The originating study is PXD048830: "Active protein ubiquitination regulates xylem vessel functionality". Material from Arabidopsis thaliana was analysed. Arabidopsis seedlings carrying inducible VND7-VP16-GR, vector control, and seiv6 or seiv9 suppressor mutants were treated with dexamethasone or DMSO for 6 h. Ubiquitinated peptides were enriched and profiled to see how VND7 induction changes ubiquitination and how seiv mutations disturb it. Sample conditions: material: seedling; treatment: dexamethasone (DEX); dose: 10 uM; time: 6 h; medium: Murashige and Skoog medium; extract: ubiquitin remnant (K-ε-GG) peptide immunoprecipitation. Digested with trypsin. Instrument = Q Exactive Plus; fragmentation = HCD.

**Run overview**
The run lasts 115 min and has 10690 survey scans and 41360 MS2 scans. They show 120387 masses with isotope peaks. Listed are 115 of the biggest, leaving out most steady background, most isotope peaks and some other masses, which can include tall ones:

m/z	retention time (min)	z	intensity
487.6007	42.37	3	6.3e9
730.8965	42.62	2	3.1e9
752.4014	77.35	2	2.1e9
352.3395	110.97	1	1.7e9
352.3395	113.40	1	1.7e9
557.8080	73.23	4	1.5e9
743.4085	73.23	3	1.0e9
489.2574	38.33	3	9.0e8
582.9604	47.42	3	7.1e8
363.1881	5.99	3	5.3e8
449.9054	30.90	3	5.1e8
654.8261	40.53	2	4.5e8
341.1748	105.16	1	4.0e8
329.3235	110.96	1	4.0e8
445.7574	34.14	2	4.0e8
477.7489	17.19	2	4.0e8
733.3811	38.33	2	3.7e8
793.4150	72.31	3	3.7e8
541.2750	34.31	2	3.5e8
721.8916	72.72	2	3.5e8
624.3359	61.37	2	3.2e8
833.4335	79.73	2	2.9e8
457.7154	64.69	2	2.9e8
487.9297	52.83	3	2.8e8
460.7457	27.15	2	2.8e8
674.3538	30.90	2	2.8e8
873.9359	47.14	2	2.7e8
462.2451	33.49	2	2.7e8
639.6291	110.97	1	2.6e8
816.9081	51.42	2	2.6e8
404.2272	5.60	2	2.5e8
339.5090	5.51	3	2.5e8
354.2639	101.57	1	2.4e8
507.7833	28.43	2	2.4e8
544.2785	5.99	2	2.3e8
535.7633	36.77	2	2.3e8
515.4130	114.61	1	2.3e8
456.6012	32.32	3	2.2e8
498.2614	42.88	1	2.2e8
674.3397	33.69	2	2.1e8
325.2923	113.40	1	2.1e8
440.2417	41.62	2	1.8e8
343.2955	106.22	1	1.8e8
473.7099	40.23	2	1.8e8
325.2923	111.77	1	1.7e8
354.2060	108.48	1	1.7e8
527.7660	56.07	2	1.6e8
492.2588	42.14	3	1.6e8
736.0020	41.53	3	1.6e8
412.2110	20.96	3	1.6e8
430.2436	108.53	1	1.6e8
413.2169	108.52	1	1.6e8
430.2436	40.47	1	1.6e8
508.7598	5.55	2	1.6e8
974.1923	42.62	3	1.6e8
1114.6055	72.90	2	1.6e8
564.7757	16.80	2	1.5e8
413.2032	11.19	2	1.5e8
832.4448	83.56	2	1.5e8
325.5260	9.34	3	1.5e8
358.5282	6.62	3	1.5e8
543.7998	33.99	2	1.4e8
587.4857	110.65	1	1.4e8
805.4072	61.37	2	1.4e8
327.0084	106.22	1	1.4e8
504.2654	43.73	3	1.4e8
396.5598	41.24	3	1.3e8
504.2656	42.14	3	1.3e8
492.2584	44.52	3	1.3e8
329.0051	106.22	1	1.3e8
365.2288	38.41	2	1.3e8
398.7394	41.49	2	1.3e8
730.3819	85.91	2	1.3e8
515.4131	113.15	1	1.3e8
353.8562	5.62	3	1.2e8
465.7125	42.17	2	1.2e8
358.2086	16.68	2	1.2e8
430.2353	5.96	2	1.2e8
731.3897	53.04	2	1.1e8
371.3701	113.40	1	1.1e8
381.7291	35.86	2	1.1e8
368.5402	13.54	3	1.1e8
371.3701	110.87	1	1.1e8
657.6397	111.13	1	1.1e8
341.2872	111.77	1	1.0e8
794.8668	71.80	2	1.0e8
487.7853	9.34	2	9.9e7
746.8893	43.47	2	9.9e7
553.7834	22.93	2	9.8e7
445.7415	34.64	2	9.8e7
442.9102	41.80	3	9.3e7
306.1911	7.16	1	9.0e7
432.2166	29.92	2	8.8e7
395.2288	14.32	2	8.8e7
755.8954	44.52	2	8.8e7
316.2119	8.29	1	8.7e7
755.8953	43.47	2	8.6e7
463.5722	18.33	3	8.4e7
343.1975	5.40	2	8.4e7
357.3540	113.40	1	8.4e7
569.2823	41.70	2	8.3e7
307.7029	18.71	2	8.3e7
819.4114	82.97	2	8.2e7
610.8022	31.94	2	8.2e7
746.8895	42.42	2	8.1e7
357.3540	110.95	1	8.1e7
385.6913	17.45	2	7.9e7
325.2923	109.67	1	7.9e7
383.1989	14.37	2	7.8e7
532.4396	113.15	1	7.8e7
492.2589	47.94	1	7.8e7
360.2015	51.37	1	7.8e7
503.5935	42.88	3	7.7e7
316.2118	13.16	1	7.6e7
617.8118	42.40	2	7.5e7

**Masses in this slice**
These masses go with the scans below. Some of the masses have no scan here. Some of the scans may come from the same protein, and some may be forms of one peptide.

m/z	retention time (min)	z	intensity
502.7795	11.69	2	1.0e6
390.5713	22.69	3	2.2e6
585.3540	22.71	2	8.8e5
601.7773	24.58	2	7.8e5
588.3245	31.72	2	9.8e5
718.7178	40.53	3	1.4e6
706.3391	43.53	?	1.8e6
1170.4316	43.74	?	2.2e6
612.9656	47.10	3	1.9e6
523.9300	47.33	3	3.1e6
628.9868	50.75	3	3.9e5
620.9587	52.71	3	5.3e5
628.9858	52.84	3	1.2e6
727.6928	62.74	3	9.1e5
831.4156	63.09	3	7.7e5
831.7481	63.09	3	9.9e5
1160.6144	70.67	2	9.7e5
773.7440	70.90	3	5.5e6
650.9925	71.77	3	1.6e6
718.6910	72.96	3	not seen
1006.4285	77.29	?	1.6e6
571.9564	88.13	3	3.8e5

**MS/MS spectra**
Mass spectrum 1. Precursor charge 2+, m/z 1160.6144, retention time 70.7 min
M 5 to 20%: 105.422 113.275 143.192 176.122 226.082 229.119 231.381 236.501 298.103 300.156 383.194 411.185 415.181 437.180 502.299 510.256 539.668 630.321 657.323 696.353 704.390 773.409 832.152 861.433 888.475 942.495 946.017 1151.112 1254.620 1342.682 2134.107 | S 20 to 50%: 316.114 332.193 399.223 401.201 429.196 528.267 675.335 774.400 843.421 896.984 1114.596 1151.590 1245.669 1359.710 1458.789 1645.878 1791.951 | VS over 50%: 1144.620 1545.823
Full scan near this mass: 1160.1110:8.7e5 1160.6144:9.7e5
Candidate sequences: {"EADIVFVSVNTPTK(+114.04)TTGLGAGK with an M+1 precursor": 0.99}
Protein: UDP-glucose 6-dehydrogenase 4 (UGD4, Q9FM01)
Peaks accounted for: 332.193 = y4+, 502.299 = y6+, 704.390 = y8+, 1144.620 = y11+, 1245.669 = y12+, 1359.710 = y13+, 1458.789 = y14+, 1545.823 = y15+, 773.409 = y15++, 1791.951 = y17+, 946.017 = y18++, 316.114 = b3+, 429.196 = b4+, 528.267 = b5+, 675.335 = b6+, 774.400 = b7+, 861.433 = b8+, 1342.682 = y13-NH3+, 298.103 = b3-H2O+, 411.185 = b4-H2O+, 510.256 = b5-H2O+, 657.323 = b6-H2O+, 843.421 = b8-H2O+, 942.495 = b9-H2O+, 1254.620 = b12-H2O+, 401.201 = a4+, 1151.112 = precursor-H2O++, 1151.590 = precursor-NH3++, 229.119 = internal DI, 300.156 = internal ADI, 399.223 = internal ADIV

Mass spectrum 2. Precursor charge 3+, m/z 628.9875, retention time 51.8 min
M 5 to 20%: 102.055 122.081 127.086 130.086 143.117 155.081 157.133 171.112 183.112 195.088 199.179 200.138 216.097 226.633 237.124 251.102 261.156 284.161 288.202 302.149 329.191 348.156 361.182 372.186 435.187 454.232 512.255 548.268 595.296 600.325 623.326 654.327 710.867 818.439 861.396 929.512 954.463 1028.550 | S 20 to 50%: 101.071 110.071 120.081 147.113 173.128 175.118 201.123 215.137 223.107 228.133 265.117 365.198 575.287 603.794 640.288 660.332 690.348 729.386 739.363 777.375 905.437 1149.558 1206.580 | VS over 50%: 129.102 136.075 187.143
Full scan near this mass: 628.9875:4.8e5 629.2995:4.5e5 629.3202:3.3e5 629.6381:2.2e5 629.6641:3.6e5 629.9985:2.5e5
Candidate sequences: {"ISTYTIGPFQSSK(+114.04)GER": 0.99}
Protein: Heat shock 70 kDa protein 14 (HSP70-14, Q9S7C0) (or a close relative)
Peaks accounted for: 175.118 = y1+, 361.182 = y3+, 690.348 = y5+, 777.375 = y6+, 905.437 = y7+, 1149.558 = y9+, 575.287 = y9++, 1206.580 = y10+, 603.794 = y10++, 660.332 = y11++, 710.867 = y12++, 201.123 = b2+, 183.112 = b2-H2O+, 284.161 = b3-H2O+, 548.268 = b5-H2O+, 173.128 = a2+, 127.086 = internal GP-CO, 143.117 = internal IG-CO, 155.081 = internal GP, 171.112 = internal IG, 187.143 = internal TI-CO, 215.137 = internal TI, 216.097 = internal QS, 237.124 = internal TY-CO, 265.117 = internal TY, 302.149 = internal GPF, 101.071 = immonium Q, 102.055 = immonium E, 120.081 = immonium F, 136.075 = immonium Y

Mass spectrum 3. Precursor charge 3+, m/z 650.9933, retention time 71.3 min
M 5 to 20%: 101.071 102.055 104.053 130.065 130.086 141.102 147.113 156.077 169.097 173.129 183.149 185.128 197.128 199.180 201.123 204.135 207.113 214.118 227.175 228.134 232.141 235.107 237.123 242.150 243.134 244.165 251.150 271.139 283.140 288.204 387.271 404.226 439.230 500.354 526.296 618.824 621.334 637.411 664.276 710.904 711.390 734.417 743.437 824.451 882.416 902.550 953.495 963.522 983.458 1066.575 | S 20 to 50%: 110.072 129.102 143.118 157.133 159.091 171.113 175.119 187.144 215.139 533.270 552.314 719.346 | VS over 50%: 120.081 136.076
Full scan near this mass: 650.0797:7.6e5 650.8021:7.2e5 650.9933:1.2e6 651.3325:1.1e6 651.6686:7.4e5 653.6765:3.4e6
Candidate sequences: {"GLGAGK(+114.04)AADLTYWESAAR": 0.90}
Protein: UDP-glucose 6-dehydrogenase 4 (UGD4, Q9FM01) (or a close relative)
Peaks accounted for: 175.119 = y1+, 404.226 = y4+, 533.270 = y5+, 719.346 = y6+, 882.416 = y7+, 983.458 = y8+, 171.113 = b2+, 228.134 = b3+, 143.118 = a2+, 242.150 = internal LGA, 102.055 = immonium E, 136.076 = immonium Y, 159.091 = immonium W

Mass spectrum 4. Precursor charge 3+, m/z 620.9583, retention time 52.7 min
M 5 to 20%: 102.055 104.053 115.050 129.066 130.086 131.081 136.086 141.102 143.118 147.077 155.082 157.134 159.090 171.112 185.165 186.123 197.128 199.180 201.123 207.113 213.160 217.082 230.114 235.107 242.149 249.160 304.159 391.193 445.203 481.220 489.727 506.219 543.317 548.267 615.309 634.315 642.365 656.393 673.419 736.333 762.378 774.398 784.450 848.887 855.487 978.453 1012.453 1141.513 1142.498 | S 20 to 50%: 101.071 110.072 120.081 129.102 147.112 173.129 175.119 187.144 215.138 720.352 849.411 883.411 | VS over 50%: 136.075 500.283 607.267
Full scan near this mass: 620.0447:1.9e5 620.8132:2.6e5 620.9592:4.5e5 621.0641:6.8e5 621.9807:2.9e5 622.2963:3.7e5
Candidate sequences: {"LSDK(+114.04)YQEYITDSER": 0.99}
Protein: Heat shock 70 kDa protein 14 (HSP70-14, Q9S7C0) (or a close relative)
Peaks accounted for: 175.119 = y1+, 304.159 = y2+, 391.193 = y3+, 506.219 = y4+, 607.267 = y5+, 720.352 = y6+, 883.411 = y7+, 1012.453 = y8+, 201.123 = b2+, 849.411 = b6+, 978.453 = b7+, 489.727 = b7++, 1141.513 = b8+, 481.220 = b7-NH3++, 173.129 = a2+, 187.144 = internal IT-CO, 197.128 = internal IT-H2O, 215.138 = internal IT, 217.082 = internal TD, 445.203 = internal SDK(+114.04), 101.071 = immonium Q, 102.055 = immonium E, 136.075 = immonium Y

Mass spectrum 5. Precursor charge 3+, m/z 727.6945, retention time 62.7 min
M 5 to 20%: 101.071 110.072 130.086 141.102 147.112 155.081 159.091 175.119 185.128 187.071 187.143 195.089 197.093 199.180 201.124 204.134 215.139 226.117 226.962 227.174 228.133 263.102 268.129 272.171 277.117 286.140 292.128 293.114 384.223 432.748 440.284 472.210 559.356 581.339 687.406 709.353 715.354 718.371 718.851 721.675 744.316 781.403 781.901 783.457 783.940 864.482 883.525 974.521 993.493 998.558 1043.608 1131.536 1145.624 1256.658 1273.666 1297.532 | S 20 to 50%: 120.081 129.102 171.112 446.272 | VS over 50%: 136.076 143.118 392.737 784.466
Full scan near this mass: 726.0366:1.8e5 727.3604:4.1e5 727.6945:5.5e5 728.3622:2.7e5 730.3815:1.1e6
Candidate sequences: {"AVGEDGNTYQFDVPQIK(+114.04)GK with an M+1 precursor": 0.99}
Protein: Selenium-binding protein 2 (SBP2, Q93WN0)
Peaks accounted for: 147.112 = y1+, 204.134 = y2+, 446.272 = y3+, 559.356 = y4+, 687.406 = y5+, 784.466 = y6+, 392.737 = y6++, 883.525 = y7+, 998.558 = y8+, 1145.624 = y9+, 171.112 = b2+, 228.133 = b3+, 472.210 = b5+, 744.316 = b8+, 1297.532 = b12+, 129.102 = y1-H2O+, 130.086 = y1-NH3+, 384.223 = y6-NH3++, 1256.658 = y10-NH3+, 143.118 = a2+, 721.675 = precursor-NH3+++, 187.071 = internal GE, 226.117 = internal PQ, 263.102 = internal FD, 268.129 = internal VGE-H2O, 286.140 = internal VGE, 292.128 = internal YQ, 581.339 = internal PQIK(+114.04), 101.071 = immonium Q, 120.081 = immonium F, 136.076 = immonium Y

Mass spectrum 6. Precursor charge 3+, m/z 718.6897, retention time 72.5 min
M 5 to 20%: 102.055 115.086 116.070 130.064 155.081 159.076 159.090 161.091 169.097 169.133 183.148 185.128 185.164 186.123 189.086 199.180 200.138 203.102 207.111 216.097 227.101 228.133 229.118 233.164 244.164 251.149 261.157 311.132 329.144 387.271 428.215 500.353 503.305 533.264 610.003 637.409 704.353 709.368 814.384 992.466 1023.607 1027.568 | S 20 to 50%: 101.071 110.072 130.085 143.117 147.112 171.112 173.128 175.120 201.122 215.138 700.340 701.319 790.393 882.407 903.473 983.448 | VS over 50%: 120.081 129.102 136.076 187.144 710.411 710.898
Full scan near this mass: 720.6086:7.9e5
Candidate sequences: {"TTGLGAGK(+114.04)AADLTYWESAAR with an M+1 precursor": 0.60, "other": 0.40}
Protein: UDP-glucose 6-dehydrogenase 4 (UGD4, Q9FM01), if the peptide is right
Peaks accounted for: 175.120 = y1+, 533.264 = y5+, 882.407 = y7+, 983.448 = y8+, 203.102 = b2+, 102.055 = immonium E, 136.076 = immonium Y, 159.090 = immonium W

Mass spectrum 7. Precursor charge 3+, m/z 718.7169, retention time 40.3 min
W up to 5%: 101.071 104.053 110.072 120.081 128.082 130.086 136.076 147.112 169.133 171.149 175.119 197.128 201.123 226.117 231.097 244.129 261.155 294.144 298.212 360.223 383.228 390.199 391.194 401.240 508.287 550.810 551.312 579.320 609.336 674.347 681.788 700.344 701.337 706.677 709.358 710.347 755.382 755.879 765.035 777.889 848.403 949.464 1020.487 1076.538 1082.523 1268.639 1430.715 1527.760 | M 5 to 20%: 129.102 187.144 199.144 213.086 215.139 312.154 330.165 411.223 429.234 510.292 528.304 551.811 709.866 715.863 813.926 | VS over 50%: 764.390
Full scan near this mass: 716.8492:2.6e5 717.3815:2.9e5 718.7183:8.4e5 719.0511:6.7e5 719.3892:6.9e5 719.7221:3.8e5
Candidate sequences: {"ETVVVVPPAK(+114.04)ATGSESGAVNK": 0.99}
Protein: Probable inactive receptor kinase At3g02880 (At3g02880, Q9M8T0)
Peaks accounted for: 147.112 = y1+, 261.155 = y2+, 360.223 = y3+, 848.403 = y9+, 949.464 = y10+, 1020.487 = y11+, 1430.715 = y14+, 715.863 = y14++, 1527.760 = y15+, 764.390 = y15++, 813.926 = y16++, 231.097 = b2+, 330.165 = b3+, 429.234 = b4+, 528.304 = b5+, 129.102 = y1-H2O+, 130.086 = y1-NH3+, 244.129 = y2-NH3+, 755.382 = y15-H2O++, 755.879 = y15-NH3++, 213.086 = b2-H2O+, 312.154 = b3-H2O+, 411.223 = b4-H2O+, 510.292 = b5-H2O+, 401.240 = a4+, 169.133 = internal VP-CO, 171.149 = internal VV-CO, 197.128 = internal VP, 199.144 = internal VV, 201.123 = internal TV, 298.212 = internal VVV, 508.287 = internal PPAK(+114.04), 579.320 = internal PPAK(+114.04)A

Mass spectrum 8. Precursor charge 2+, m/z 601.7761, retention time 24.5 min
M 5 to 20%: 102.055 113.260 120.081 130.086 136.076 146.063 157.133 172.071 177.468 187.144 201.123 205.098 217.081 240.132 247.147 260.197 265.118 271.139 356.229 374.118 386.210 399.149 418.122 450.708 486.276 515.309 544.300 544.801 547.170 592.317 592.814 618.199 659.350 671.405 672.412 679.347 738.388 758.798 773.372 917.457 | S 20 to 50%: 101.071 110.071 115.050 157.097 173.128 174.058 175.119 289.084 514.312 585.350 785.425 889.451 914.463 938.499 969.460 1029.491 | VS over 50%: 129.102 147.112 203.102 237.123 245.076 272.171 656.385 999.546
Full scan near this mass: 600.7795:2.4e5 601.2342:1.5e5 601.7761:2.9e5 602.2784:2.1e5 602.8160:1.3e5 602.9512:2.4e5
Candidate sequences: {"(+42.01)-MDEEAAK(+114.04)PR": 0.99}
Protein: 60S ribosomal protein L18A-1 (RPL18AA, A8MRF3)
Peaks accounted for: 175.119 = y1+, 272.171 = y2+, 514.312 = y3+, 585.350 = y4+, 656.385 = y5+, 785.425 = y6+, 914.463 = y7+, 1029.491 = y8+, 174.058 = b1+, 289.084 = b2+, 418.122 = b3+, 547.170 = b4+, 618.199 = b5+, 146.063 = a1+, 374.118 = internal DEE, 102.055 = immonium E

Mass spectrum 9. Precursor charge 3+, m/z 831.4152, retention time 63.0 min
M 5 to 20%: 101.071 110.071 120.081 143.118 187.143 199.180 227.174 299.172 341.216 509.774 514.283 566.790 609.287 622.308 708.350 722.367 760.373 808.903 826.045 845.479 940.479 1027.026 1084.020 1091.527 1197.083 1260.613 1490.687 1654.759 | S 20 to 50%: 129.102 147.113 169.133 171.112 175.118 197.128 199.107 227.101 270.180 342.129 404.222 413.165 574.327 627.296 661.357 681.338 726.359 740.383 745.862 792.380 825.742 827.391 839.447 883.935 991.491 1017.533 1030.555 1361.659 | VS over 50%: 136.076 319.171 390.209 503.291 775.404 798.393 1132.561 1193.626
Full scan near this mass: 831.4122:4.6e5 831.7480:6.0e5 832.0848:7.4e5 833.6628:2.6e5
Candidate sequences: {"VPEDATLLYETQDK(+114.04)NSAIAGSR": 0.99}
Protein: Protein NRT1/ PTR FAMILY 8.3 (NPF8.3, P46032)
Peaks accounted for: 175.118 = y1+, 319.171 = y3+, 390.209 = y4+, 503.291 = y5+, 574.327 = y6+, 661.357 = y7+, 775.404 = y8+, 1017.533 = y9+, 1132.561 = y10+, 566.790 = y10++, 1260.613 = y11+, 1361.659 = y12+, 681.338 = y12++, 745.862 = y13++, 827.391 = y14++, 883.935 = y15++, 940.479 = y16++, 1084.020 = y19++, 1197.083 = y21++, 798.393 = y21+++, 197.128 = b2+, 726.359 = b7+, 839.447 = b8+, 622.308 = y11-NH3++, 708.350 = b7-H2O+, 169.133 = a2+, 825.742 = precursor-NH3+++, 199.107 = internal PE-CO, 199.180 = internal LL-CO, 227.101 = internal PE, 227.174 = internal LL, 342.129 = internal PED, 413.165 = internal PEDA, 627.296 = internal PEDATL, 101.071 = immonium Q, 136.076 = immonium Y

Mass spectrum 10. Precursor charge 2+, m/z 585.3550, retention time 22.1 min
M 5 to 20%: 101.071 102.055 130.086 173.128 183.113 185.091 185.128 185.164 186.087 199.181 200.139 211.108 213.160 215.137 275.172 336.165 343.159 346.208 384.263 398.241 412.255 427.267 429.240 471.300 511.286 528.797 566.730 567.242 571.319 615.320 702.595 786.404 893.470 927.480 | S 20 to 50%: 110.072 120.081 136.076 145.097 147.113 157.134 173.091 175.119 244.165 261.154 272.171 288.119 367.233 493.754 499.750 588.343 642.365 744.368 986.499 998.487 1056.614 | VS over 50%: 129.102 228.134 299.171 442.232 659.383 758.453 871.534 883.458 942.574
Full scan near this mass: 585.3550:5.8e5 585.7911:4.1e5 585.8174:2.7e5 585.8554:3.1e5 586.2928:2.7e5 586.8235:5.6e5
Candidate sequences: {"INALVAK(+114.04)AQK": 0.99}
Protein: Cellulose synthase A catalytic subunit 1 [UDP-forming] (CESA1, O48946) (or a close relative)
Peaks accounted for: 147.113 = y1+, 275.172 = y2+, 346.208 = y3+, 588.343 = y4+, 659.383 = y5+, 758.453 = y6+, 871.534 = y7+, 942.574 = y8+, 1056.614 = y9+, 228.134 = b2+, 299.171 = b3+, 412.255 = b4+, 129.102 = y1-H2O+, 130.086 = y1-NH3+, 571.319 = y4-NH3+, 211.108 = b2-NH3+, 200.139 = a2+, 384.263 = a4+, 398.241 = internal NALV, 101.071 = immonium Q
Looks chimeric with: TADPSQEAVPR, charge 2, m/z 585.79; its peaks: 173.091 = b2+, 175.119 = y1+, 272.171 = y2+, 288.119 = b3+, 786.404 = y7+, 883.458 = y8+, 998.487 = y9+

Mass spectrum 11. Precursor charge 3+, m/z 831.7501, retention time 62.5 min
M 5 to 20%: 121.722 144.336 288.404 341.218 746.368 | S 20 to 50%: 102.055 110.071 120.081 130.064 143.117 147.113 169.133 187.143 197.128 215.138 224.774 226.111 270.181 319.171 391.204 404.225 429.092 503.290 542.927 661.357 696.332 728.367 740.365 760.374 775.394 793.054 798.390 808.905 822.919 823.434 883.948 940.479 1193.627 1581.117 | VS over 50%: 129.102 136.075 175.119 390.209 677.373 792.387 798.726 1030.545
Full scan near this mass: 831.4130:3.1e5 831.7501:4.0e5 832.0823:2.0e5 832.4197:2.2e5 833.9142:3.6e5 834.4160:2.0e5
Candidate sequences: {"VPEDATLLYETQDK(+114.04)NSAIAGSR with an M+1 precursor": 0.90}
Protein: Protein NRT1/ PTR FAMILY 8.3 (NPF8.3, P46032)
Peaks accounted for: 175.119 = y1+, 319.171 = y3+, 390.209 = y4+, 503.290 = y5+, 661.357 = y7+, 775.394 = y8+, 883.948 = y15++, 940.479 = y16++, 798.390 = y21+++, 197.128 = b2+, 169.133 = a2+, 102.055 = immonium E, 136.075 = immonium Y, 798.726 = y21+++ isotope

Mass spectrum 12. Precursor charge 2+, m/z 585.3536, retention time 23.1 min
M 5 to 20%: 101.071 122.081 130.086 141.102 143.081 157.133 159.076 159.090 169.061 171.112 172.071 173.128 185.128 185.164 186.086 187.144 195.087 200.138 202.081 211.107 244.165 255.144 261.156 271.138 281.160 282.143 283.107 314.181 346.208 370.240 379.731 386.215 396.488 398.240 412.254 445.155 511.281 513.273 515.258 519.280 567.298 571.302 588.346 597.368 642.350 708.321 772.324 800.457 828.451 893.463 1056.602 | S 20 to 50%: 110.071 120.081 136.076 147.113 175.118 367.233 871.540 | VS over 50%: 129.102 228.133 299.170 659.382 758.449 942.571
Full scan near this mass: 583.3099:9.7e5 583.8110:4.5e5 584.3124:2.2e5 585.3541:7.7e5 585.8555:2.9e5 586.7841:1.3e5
Same precursor as scan 10. Shared peaks include scan 10's y1+, y3+, y4+, y5+, y6+, y7+, y8+ and y9+.
Candidate sequences: {"INALVAK(+114.04)AQK": 0.99}
Protein: Cellulose synthase A catalytic subunit 1 [UDP-forming] (CESA1, O48946) (or a close relative)
Peaks accounted for: 147.113 = y1+, 346.208 = y3+, 588.346 = y4+, 659.382 = y5+, 758.449 = y6+, 379.731 = y6++, 871.540 = y7+, 942.571 = y8+, 1056.602 = y9+, 228.133 = b2+, 299.170 = b3+, 412.254 = b4+, 129.102 = y1-H2O+, 130.086 = y1-NH3+, 642.350 = y5-NH3+, 211.107 = b2-NH3+, 281.160 = b3-H2O+, 282.143 = b3-NH3+, 200.138 = a2+, 157.133 = internal AL-CO, 171.112 = internal VA, 185.128 = internal AL, 186.086 = internal NA, 314.181 = internal AK(+114.04), 398.240 = internal NALV, 101.071 = immonium Q

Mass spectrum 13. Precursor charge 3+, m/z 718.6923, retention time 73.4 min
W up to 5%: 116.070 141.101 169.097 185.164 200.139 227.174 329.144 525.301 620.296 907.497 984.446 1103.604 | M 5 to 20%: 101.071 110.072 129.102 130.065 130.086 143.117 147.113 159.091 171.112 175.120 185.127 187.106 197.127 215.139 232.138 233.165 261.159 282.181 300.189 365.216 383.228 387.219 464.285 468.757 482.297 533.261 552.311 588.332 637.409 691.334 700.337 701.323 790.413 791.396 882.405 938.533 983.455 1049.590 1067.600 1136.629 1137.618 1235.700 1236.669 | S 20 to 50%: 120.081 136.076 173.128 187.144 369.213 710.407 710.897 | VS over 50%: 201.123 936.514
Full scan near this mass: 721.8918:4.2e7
Candidate sequences: {"TTGLGAGK(+114.04)AADLTYWESAAR with an M+1 precursor": 0.60, "other": 0.40}
Protein: UDP-glucose 6-dehydrogenase 4 (UGD4, Q9FM01), if the peptide is right
Peaks accounted for: 175.120 = y1+, 533.261 = y5+, 882.405 = y7+, 983.455 = y8+, 701.323 = y6-H2O+, 136.076 = immonium Y, 159.091 = immonium W

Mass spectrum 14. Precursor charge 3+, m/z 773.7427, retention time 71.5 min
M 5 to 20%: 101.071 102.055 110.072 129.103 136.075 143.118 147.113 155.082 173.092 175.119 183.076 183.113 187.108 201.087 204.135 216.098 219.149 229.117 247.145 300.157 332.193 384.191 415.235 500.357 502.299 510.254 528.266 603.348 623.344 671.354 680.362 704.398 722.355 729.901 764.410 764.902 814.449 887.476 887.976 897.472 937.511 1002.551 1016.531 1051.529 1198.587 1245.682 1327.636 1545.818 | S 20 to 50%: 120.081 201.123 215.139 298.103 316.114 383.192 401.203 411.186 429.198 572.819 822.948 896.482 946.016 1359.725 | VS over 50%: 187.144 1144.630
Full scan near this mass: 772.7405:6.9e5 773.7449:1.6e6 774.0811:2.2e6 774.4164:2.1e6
Candidate sequences: {"EADIVFVSVNTPTK(+114.04)TTGLGAGK": 0.99}
Protein: UDP-glucose 6-dehydrogenase 4 (UGD4, Q9FM01)
Peaks accounted for: 147.113 = y1+, 204.135 = y2+, 332.193 = y4+, 502.299 = y6+, 603.348 = y7+, 704.398 = y8+, 1144.630 = y11+, 572.819 = y11++, 1245.682 = y12+, 623.344 = y12++, 1359.725 = y13+, 680.362 = y13++, 729.901 = y14++, 1545.818 = y15+, 822.948 = y16++, 896.482 = y17++, 946.016 = y18++, 1002.551 = y19++, 201.087 = b2+, 316.114 = b3+, 429.198 = b4+, 528.266 = b5+, 129.103 = y1-H2O+, 187.108 = y2-NH3+, 671.354 = y13-H2O++, 764.410 = y15-H2O++, 764.902 = y15-NH3++, 887.476 = y17-H2O++, 887.976 = y17-NH3++, 937.511 = y18-NH3++, 183.076 = b2-H2O+, 298.103 = b3-H2O+, 411.186 = b4-H2O+, 510.254 = b5-H2O+, 102.055 = a1+, 173.092 = a2+, 401.203 = a4+, 201.123 = internal DI-CO, 216.098 = internal NT, 219.149 = internal VF-CO, 229.117 = internal DI, 247.145 = internal VF, 300.157 = internal ADI, 120.081 = immonium F

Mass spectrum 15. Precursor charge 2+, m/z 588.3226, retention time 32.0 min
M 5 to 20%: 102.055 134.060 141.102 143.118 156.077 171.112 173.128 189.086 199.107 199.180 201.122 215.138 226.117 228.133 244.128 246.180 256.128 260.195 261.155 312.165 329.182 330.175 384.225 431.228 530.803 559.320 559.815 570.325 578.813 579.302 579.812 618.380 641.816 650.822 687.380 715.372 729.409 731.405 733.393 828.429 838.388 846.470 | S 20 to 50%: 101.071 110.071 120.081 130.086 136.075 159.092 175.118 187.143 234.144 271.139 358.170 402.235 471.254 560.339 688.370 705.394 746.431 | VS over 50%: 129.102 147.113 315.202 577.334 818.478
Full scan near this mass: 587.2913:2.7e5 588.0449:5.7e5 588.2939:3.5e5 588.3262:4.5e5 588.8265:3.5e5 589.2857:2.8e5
Candidate sequences: {"DK(+114.04)IQPSFVK": 0.85, "other": 0.15}
Protein: Cellulose synthase A catalytic subunit 1 [UDP-forming] (CESA1, O48946) (or a close relative)
Peaks accounted for: 147.113 = y1+, 246.180 = y2+, 577.334 = y5+, 705.394 = y6+, 818.478 = y7+, 530.803 = y8++, 358.170 = b2+, 471.254 = b3+, 129.102 = y1-H2O+, 130.086 = y1-NH3+, 559.320 = y5-H2O+, 687.380 = y6-H2O+, 688.370 = y6-NH3+, 330.175 = a2+, 579.812 = precursor-NH3++, 431.228 = internal PSFV, 101.071 = immonium Q, 120.081 = immonium F

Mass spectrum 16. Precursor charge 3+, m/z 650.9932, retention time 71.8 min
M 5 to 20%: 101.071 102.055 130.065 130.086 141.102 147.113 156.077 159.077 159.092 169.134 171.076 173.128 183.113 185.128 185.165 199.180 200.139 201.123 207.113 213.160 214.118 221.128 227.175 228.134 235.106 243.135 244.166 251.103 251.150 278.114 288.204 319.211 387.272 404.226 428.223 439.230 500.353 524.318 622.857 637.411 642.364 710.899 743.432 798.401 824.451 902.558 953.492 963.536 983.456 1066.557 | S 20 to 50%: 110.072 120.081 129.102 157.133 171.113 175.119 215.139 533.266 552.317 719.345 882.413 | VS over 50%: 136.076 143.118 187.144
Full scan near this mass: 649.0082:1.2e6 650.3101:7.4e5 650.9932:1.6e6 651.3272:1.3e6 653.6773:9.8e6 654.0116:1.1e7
The same precursor as scan 3. Recurring here: scan 3's b2+, b3+, y1+, y4+, y5+, y6+, y7+ and y8+.
Candidate sequences: {"GLGAGK(+114.04)AADLTYWESAAR": 0.99}
Protein: UDP-glucose 6-dehydrogenase 4 (UGD4, Q9FM01) (or a close relative)
Peaks accounted for: 175.119 = y1+, 404.226 = y4+, 533.266 = y5+, 719.345 = y6+, 882.413 = y7+, 983.456 = y8+, 798.401 = y13++, 171.113 = b2+, 228.134 = b3+, 428.223 = b9++, 143.118 = a2+, 200.139 = a3+, 102.055 = immonium E, 136.076 = immonium Y, 159.092 = immonium W

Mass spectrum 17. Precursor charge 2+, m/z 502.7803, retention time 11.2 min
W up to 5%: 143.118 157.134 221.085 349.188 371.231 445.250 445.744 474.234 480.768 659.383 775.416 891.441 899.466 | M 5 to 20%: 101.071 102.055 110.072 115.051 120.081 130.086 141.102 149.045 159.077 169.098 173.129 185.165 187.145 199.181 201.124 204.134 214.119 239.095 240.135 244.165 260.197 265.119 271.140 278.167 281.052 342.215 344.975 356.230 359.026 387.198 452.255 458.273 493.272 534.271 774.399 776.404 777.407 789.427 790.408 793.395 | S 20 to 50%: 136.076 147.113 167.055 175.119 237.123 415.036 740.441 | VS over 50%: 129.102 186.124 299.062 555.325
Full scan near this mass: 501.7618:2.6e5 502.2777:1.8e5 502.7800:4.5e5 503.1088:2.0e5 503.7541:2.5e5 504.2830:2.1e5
Candidate sequences: {"TYGKPPVSR": 0.95}
Protein: Acyl-CoA-binding domain-containing protein 4 (ACBP4, Q9MA55)
Peaks accounted for: 175.119 = y1+, 458.273 = y4+, 555.325 = y5+, 278.167 = y5++, 342.215 = y6++, 740.441 = y7+, 452.255 = y8++, 265.119 = b2+, 237.123 = a2+, 349.188 = internal YGK, 136.076 = immonium Y

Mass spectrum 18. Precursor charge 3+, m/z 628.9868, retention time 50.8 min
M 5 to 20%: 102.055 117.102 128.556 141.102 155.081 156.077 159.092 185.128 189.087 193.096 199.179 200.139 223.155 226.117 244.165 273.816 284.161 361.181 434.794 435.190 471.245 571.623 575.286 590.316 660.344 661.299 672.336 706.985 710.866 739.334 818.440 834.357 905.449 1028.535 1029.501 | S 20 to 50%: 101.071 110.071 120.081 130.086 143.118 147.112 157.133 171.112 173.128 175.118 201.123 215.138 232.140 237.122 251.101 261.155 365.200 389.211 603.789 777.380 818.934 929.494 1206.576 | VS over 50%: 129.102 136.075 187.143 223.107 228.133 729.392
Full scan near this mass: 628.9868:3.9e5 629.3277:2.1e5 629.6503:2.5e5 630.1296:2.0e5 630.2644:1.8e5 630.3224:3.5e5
The same precursor as scan 2. Recurring here: scan 2's y3+, y6+, y7+, y9++, y10+, y10++, y11++ and y12++.
Candidate sequences: {"ISTYTIGPFQSSK(+114.04)GER": 0.99}
Protein: Heat shock 70 kDa protein 14 (HSP70-14, Q9S7C0) (or a close relative)
Peaks accounted for: 175.118 = y1+, 361.181 = y3+, 777.380 = y6+, 905.449 = y7+, 575.286 = y9++, 1206.576 = y10+, 603.789 = y10++, 660.344 = y11++, 710.866 = y12++, 201.123 = b2+, 672.336 = y5-H2O+, 284.161 = b3-H2O+, 173.128 = a2+, 101.071 = immonium Q, 102.055 = immonium E, 120.081 = immonium F, 136.075 = immonium Y

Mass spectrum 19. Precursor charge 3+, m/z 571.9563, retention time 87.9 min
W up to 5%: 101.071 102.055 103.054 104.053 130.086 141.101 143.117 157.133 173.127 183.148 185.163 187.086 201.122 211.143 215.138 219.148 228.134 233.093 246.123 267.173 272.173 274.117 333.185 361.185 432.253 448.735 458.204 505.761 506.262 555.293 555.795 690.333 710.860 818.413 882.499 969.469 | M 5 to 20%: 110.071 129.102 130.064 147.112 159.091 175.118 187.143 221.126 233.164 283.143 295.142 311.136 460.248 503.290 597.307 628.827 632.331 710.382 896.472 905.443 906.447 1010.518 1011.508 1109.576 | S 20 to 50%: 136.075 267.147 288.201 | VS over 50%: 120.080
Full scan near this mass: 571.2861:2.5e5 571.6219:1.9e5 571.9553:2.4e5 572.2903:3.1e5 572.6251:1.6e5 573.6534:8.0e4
Candidate sequences: {"FFYFVNWLHGDIR": 0.99}
Protein: Selenium-binding protein 2 (SBP2, Q93WN0)
Peaks accounted for: 175.118 = y1+, 288.201 = y2+, 460.248 = y4+, 597.307 = y5+, 710.382 = y6+, 896.472 = y7+, 448.735 = y7++, 1010.518 = y8+, 505.761 = y8++, 1109.576 = y9+, 555.293 = y9++, 628.827 = y10++, 295.142 = b2+, 458.204 = b3+, 267.147 = a2+, 283.143 = internal FY-CO, 311.136 = internal FY, 361.185 = internal FVN, 110.071 = immonium H, 120.080 = immonium F, 136.075 = immonium Y, 159.091 = immonium W, 555.795 = y9++ isotope
Looks chimeric with: TFMTNLVSWEAVSAR, charge 3, m/z 571.29; its peaks: 333.185 = y3+, 432.253 = y4+, 503.290 = y5+, 632.331 = y6+, 818.413 = y7+, 905.443 = y8+

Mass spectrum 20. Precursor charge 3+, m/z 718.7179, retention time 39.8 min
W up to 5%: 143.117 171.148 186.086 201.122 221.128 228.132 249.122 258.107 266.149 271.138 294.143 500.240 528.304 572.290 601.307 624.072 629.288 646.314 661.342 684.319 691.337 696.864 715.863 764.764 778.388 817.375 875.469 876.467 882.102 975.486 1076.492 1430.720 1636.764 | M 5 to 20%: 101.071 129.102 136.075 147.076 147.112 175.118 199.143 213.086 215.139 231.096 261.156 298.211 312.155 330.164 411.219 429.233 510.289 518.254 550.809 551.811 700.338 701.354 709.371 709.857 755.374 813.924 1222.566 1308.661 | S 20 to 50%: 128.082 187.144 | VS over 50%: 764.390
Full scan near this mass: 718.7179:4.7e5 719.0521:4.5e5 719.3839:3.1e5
Same precursor as scan 7. The peaks in common include that scan's b4+, b5+, y1+, y2+, y14+, y14++, y15++ and y16++.
Candidate sequences: {"ETVVVVPPAK(+114.04)ATGSESGAVNK": 0.55, "ETVVVVPPAKATGSESGAVNK(+114.04)": 0.30}
Protein: Probable inactive receptor kinase At3g02880 (At3g02880, Q9M8T0)
Peaks accounted for (top candidate): 147.112 = y1+, 261.156 = y2+, 1430.720 = y14+, 715.863 = y14++, 764.390 = y15++, 813.924 = y16++, 231.096 = b2+, 330.164 = b3+, 429.233 = b4+, 528.304 = b5+, 129.102 = y1-H2O+, 213.086 = b2-H2O+, 312.155 = b3-H2O+, 411.219 = b4-H2O+, 510.289 = b5-H2O+, 228.132 = internal GAV, 266.149 = internal PPA, 298.211 = internal VVV

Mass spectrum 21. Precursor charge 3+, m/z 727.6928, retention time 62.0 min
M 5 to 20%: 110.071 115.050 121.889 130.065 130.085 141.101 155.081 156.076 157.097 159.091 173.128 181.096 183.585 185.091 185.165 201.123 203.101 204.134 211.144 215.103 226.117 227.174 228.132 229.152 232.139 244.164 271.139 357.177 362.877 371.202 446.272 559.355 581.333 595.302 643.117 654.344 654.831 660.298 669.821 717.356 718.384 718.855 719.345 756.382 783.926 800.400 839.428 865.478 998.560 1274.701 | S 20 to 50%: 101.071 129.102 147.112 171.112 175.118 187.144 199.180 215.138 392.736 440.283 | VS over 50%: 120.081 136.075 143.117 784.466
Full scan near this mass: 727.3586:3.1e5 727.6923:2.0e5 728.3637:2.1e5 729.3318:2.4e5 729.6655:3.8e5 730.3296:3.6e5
Candidate sequences: {"AVGEDGNTYQFDVPQIK(+114.04)GK with an M+1 precursor": 0.95}
Protein: Selenium-binding protein 2 (SBP2, Q93WN0)
Peaks accounted for: 147.112 = y1+, 204.134 = y2+, 446.272 = y3+, 559.355 = y4+, 784.466 = y6+, 392.736 = y6++, 998.560 = y8+, 171.112 = b2+, 228.132 = b3+, 357.177 = b4+, 129.102 = y1-H2O+, 130.085 = y1-NH3+, 143.117 = a2+, 157.097 = internal VG, 215.103 = internal DV, 226.117 = internal PQ, 101.071 = immonium Q, 120.081 = immonium F, 136.075 = immonium Y

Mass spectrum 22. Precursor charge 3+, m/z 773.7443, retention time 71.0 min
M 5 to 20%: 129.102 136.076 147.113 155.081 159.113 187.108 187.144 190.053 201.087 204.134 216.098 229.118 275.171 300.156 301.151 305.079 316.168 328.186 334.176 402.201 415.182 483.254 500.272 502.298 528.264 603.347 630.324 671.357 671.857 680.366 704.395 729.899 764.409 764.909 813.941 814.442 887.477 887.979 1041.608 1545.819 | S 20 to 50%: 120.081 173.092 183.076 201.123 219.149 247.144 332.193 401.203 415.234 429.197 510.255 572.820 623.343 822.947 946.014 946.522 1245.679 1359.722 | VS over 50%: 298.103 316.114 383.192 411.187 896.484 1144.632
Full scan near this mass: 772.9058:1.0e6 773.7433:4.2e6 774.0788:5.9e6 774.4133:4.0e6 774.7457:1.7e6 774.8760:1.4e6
The same precursor as scan 14. Recurring here: scan 14's y12++, y13+, y13++, y14++, y15+, y16++, y17++ and y18++.
Candidate sequences: {"EADIVFVSVNTPTK(+114.04)TTGLGAGK": 0.99}
Protein: UDP-glucose 6-dehydrogenase 4 (UGD4, Q9FM01)
Peaks accounted for: 147.113 = y1+, 204.134 = y2+, 275.171 = y3+, 332.193 = y4+, 502.298 = y6+, 603.347 = y7+, 704.395 = y8+, 1144.632 = y11+, 572.820 = y11++, 1245.679 = y12+, 623.343 = y12++, 1359.722 = y13+, 680.366 = y13++, 729.899 = y14++, 1545.819 = y15+, 822.947 = y16++, 896.484 = y17++, 946.014 = y18++, 201.087 = b2+, 316.114 = b3+, 429.197 = b4+, 528.264 = b5+, 129.102 = y1-H2O+, 187.108 = y2-NH3+, 671.357 = y13-H2O++, 671.857 = y13-NH3++, 764.409 = y15-H2O++, 813.941 = y16-H2O++, 814.442 = y16-NH3++, 887.477 = y17-H2O++, 183.076 = b2-H2O+, 298.103 = b3-H2O+, 411.187 = b4-H2O+, 510.255 = b5-H2O+, 173.092 = a2+, 401.203 = a4+, 500.272 = a5+, 201.123 = internal DI-CO, 216.098 = internal NT, 219.149 = internal VF-CO, 229.118 = internal DI, 247.144 = internal VF, 300.156 = internal ADI, 301.151 = internal SVN, 316.168 = internal FVS-H2O, 328.186 = internal DIV, 334.176 = internal FVS, 402.201 = internal SVNT, 120.081 = immonium F, 764.909 = y15-H2O++ isotope, 887.979 = y17-H2O++ isotope, 946.522 = y18++ isotope

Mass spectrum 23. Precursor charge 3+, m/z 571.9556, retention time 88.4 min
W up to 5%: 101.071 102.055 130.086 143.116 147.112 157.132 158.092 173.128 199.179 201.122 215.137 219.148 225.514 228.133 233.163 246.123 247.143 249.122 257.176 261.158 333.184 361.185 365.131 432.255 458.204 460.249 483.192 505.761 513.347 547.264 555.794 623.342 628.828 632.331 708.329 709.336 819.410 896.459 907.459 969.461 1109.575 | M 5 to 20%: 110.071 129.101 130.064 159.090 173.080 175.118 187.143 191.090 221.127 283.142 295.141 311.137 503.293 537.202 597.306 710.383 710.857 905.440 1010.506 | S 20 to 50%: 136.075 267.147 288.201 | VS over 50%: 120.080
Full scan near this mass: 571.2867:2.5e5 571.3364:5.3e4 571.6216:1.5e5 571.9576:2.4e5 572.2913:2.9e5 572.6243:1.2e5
The same precursor as scan 19. Recurring here: scan 19's y4+, y5+, y6+, y7+, y8+, y8++, y9+ and y10++.
Candidate sequences: {"FFYFVNWLHGDIR": 0.99}
Protein: Selenium-binding protein 2 (SBP2, Q93WN0)
Peaks accounted for: 175.118 = y1+, 288.201 = y2+, 460.249 = y4+, 597.306 = y5+, 710.383 = y6+, 896.459 = y7+, 1010.506 = y8+, 505.761 = y8++, 1109.575 = y9+, 628.828 = y10++, 295.141 = b2+, 458.204 = b3+, 158.092 = y1-NH3+, 267.147 = a2+, 219.148 = internal FV-CO, 247.143 = internal FV, 283.142 = internal FY-CO, 311.137 = internal FY, 361.185 = internal FVN, 547.264 = internal FVNW, 110.071 = immonium H, 120.080 = immonium F, 136.075 = immonium Y, 159.090 = immonium W

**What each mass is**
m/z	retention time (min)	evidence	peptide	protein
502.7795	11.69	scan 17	TYGKPPVSR	ACBP4
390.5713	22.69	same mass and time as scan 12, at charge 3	INALVAK(+114.04)AQK	CESA1 (or a close relative)
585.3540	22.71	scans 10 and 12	INALVAK(+114.04)AQK	CESA1 (or a close relative)
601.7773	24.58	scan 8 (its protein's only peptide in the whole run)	(+42.01)-MDEEAAK(+114.04)PR	RPL18AA (rests on one peptide)
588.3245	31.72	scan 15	DK(+114.04)IQPSFVK	CESA1 (or a close relative)
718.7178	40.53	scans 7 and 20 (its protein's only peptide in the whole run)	ETVVVVPPAK(+114.04)ATGSESGAVNK	At3g02880 (rests on one peptide)
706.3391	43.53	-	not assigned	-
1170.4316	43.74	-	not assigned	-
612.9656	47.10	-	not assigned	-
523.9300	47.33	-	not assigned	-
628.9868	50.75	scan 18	ISTYTIGPFQSSK(+114.04)GER	HSP70-14 (or a close relative)
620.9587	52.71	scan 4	LSDK(+114.04)YQEYITDSER	HSP70-14 (or a close relative)
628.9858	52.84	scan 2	ISTYTIGPFQSSK(+114.04)GER	HSP70-14 (or a close relative)
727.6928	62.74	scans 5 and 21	AVGEDGNTYQFDVPQIK(+114.04)GK with an M+1 precursor	SBP2
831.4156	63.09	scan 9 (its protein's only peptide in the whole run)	VPEDATLLYETQDK(+114.04)NSAIAGSR	NPF8.3 (rests on one peptide)
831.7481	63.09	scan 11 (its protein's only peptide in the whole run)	VPEDATLLYETQDK(+114.04)NSAIAGSR with an M+1 precursor	NPF8.3 (rests on one peptide)
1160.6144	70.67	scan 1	EADIVFVSVNTPTK(+114.04)TTGLGAGK with an M+1 precursor	UGD4
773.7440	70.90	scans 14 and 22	EADIVFVSVNTPTK(+114.04)TTGLGAGK	UGD4
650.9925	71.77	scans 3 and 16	GLGAGK(+114.04)AADLTYWESAAR	UGD4 (or a close relative)
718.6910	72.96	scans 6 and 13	TTGLGAGK(+114.04)AADLTYWESAAR with an M+1 precursor (uncertain)	UGD4, if the peptide is right
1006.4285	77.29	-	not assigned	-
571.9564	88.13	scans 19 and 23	FFYFVNWLHGDIR	SBP2

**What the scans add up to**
- Scans 1, 3, 14, 16 and 22: 2 peptides of UDP-glucose 6-dehydrogenase 4 (UGD4, Q9FM01). These scans cover residues 78-111 of its 480 residues. 1 of the peptides could also come from a close relative. Scans 6 and 13 may belong here too.
- Scans 2, 4 and 18: 2 peptides of Heat shock 70 kDa protein 14 (HSP70-14, Q9S7C0). These scans cover residues 462-477 and 637-650 of its 831 residues. Each could also come from a close relative.
- Scans 5, 19, 21 and 23: 2 peptides of Selenium-binding protein 2 (SBP2, Q93WN0). These scans cover residues 336-348 and 378-396 of its 487 residues.
- Scans 10, 12 and 15: 2 peptides of Cellulose synthase A catalytic subunit 1 [UDP-forming] (CESA1, O48946). These scans cover residues 442-450 and 466-475 of its 1081 residues. Each could also come from a close relative.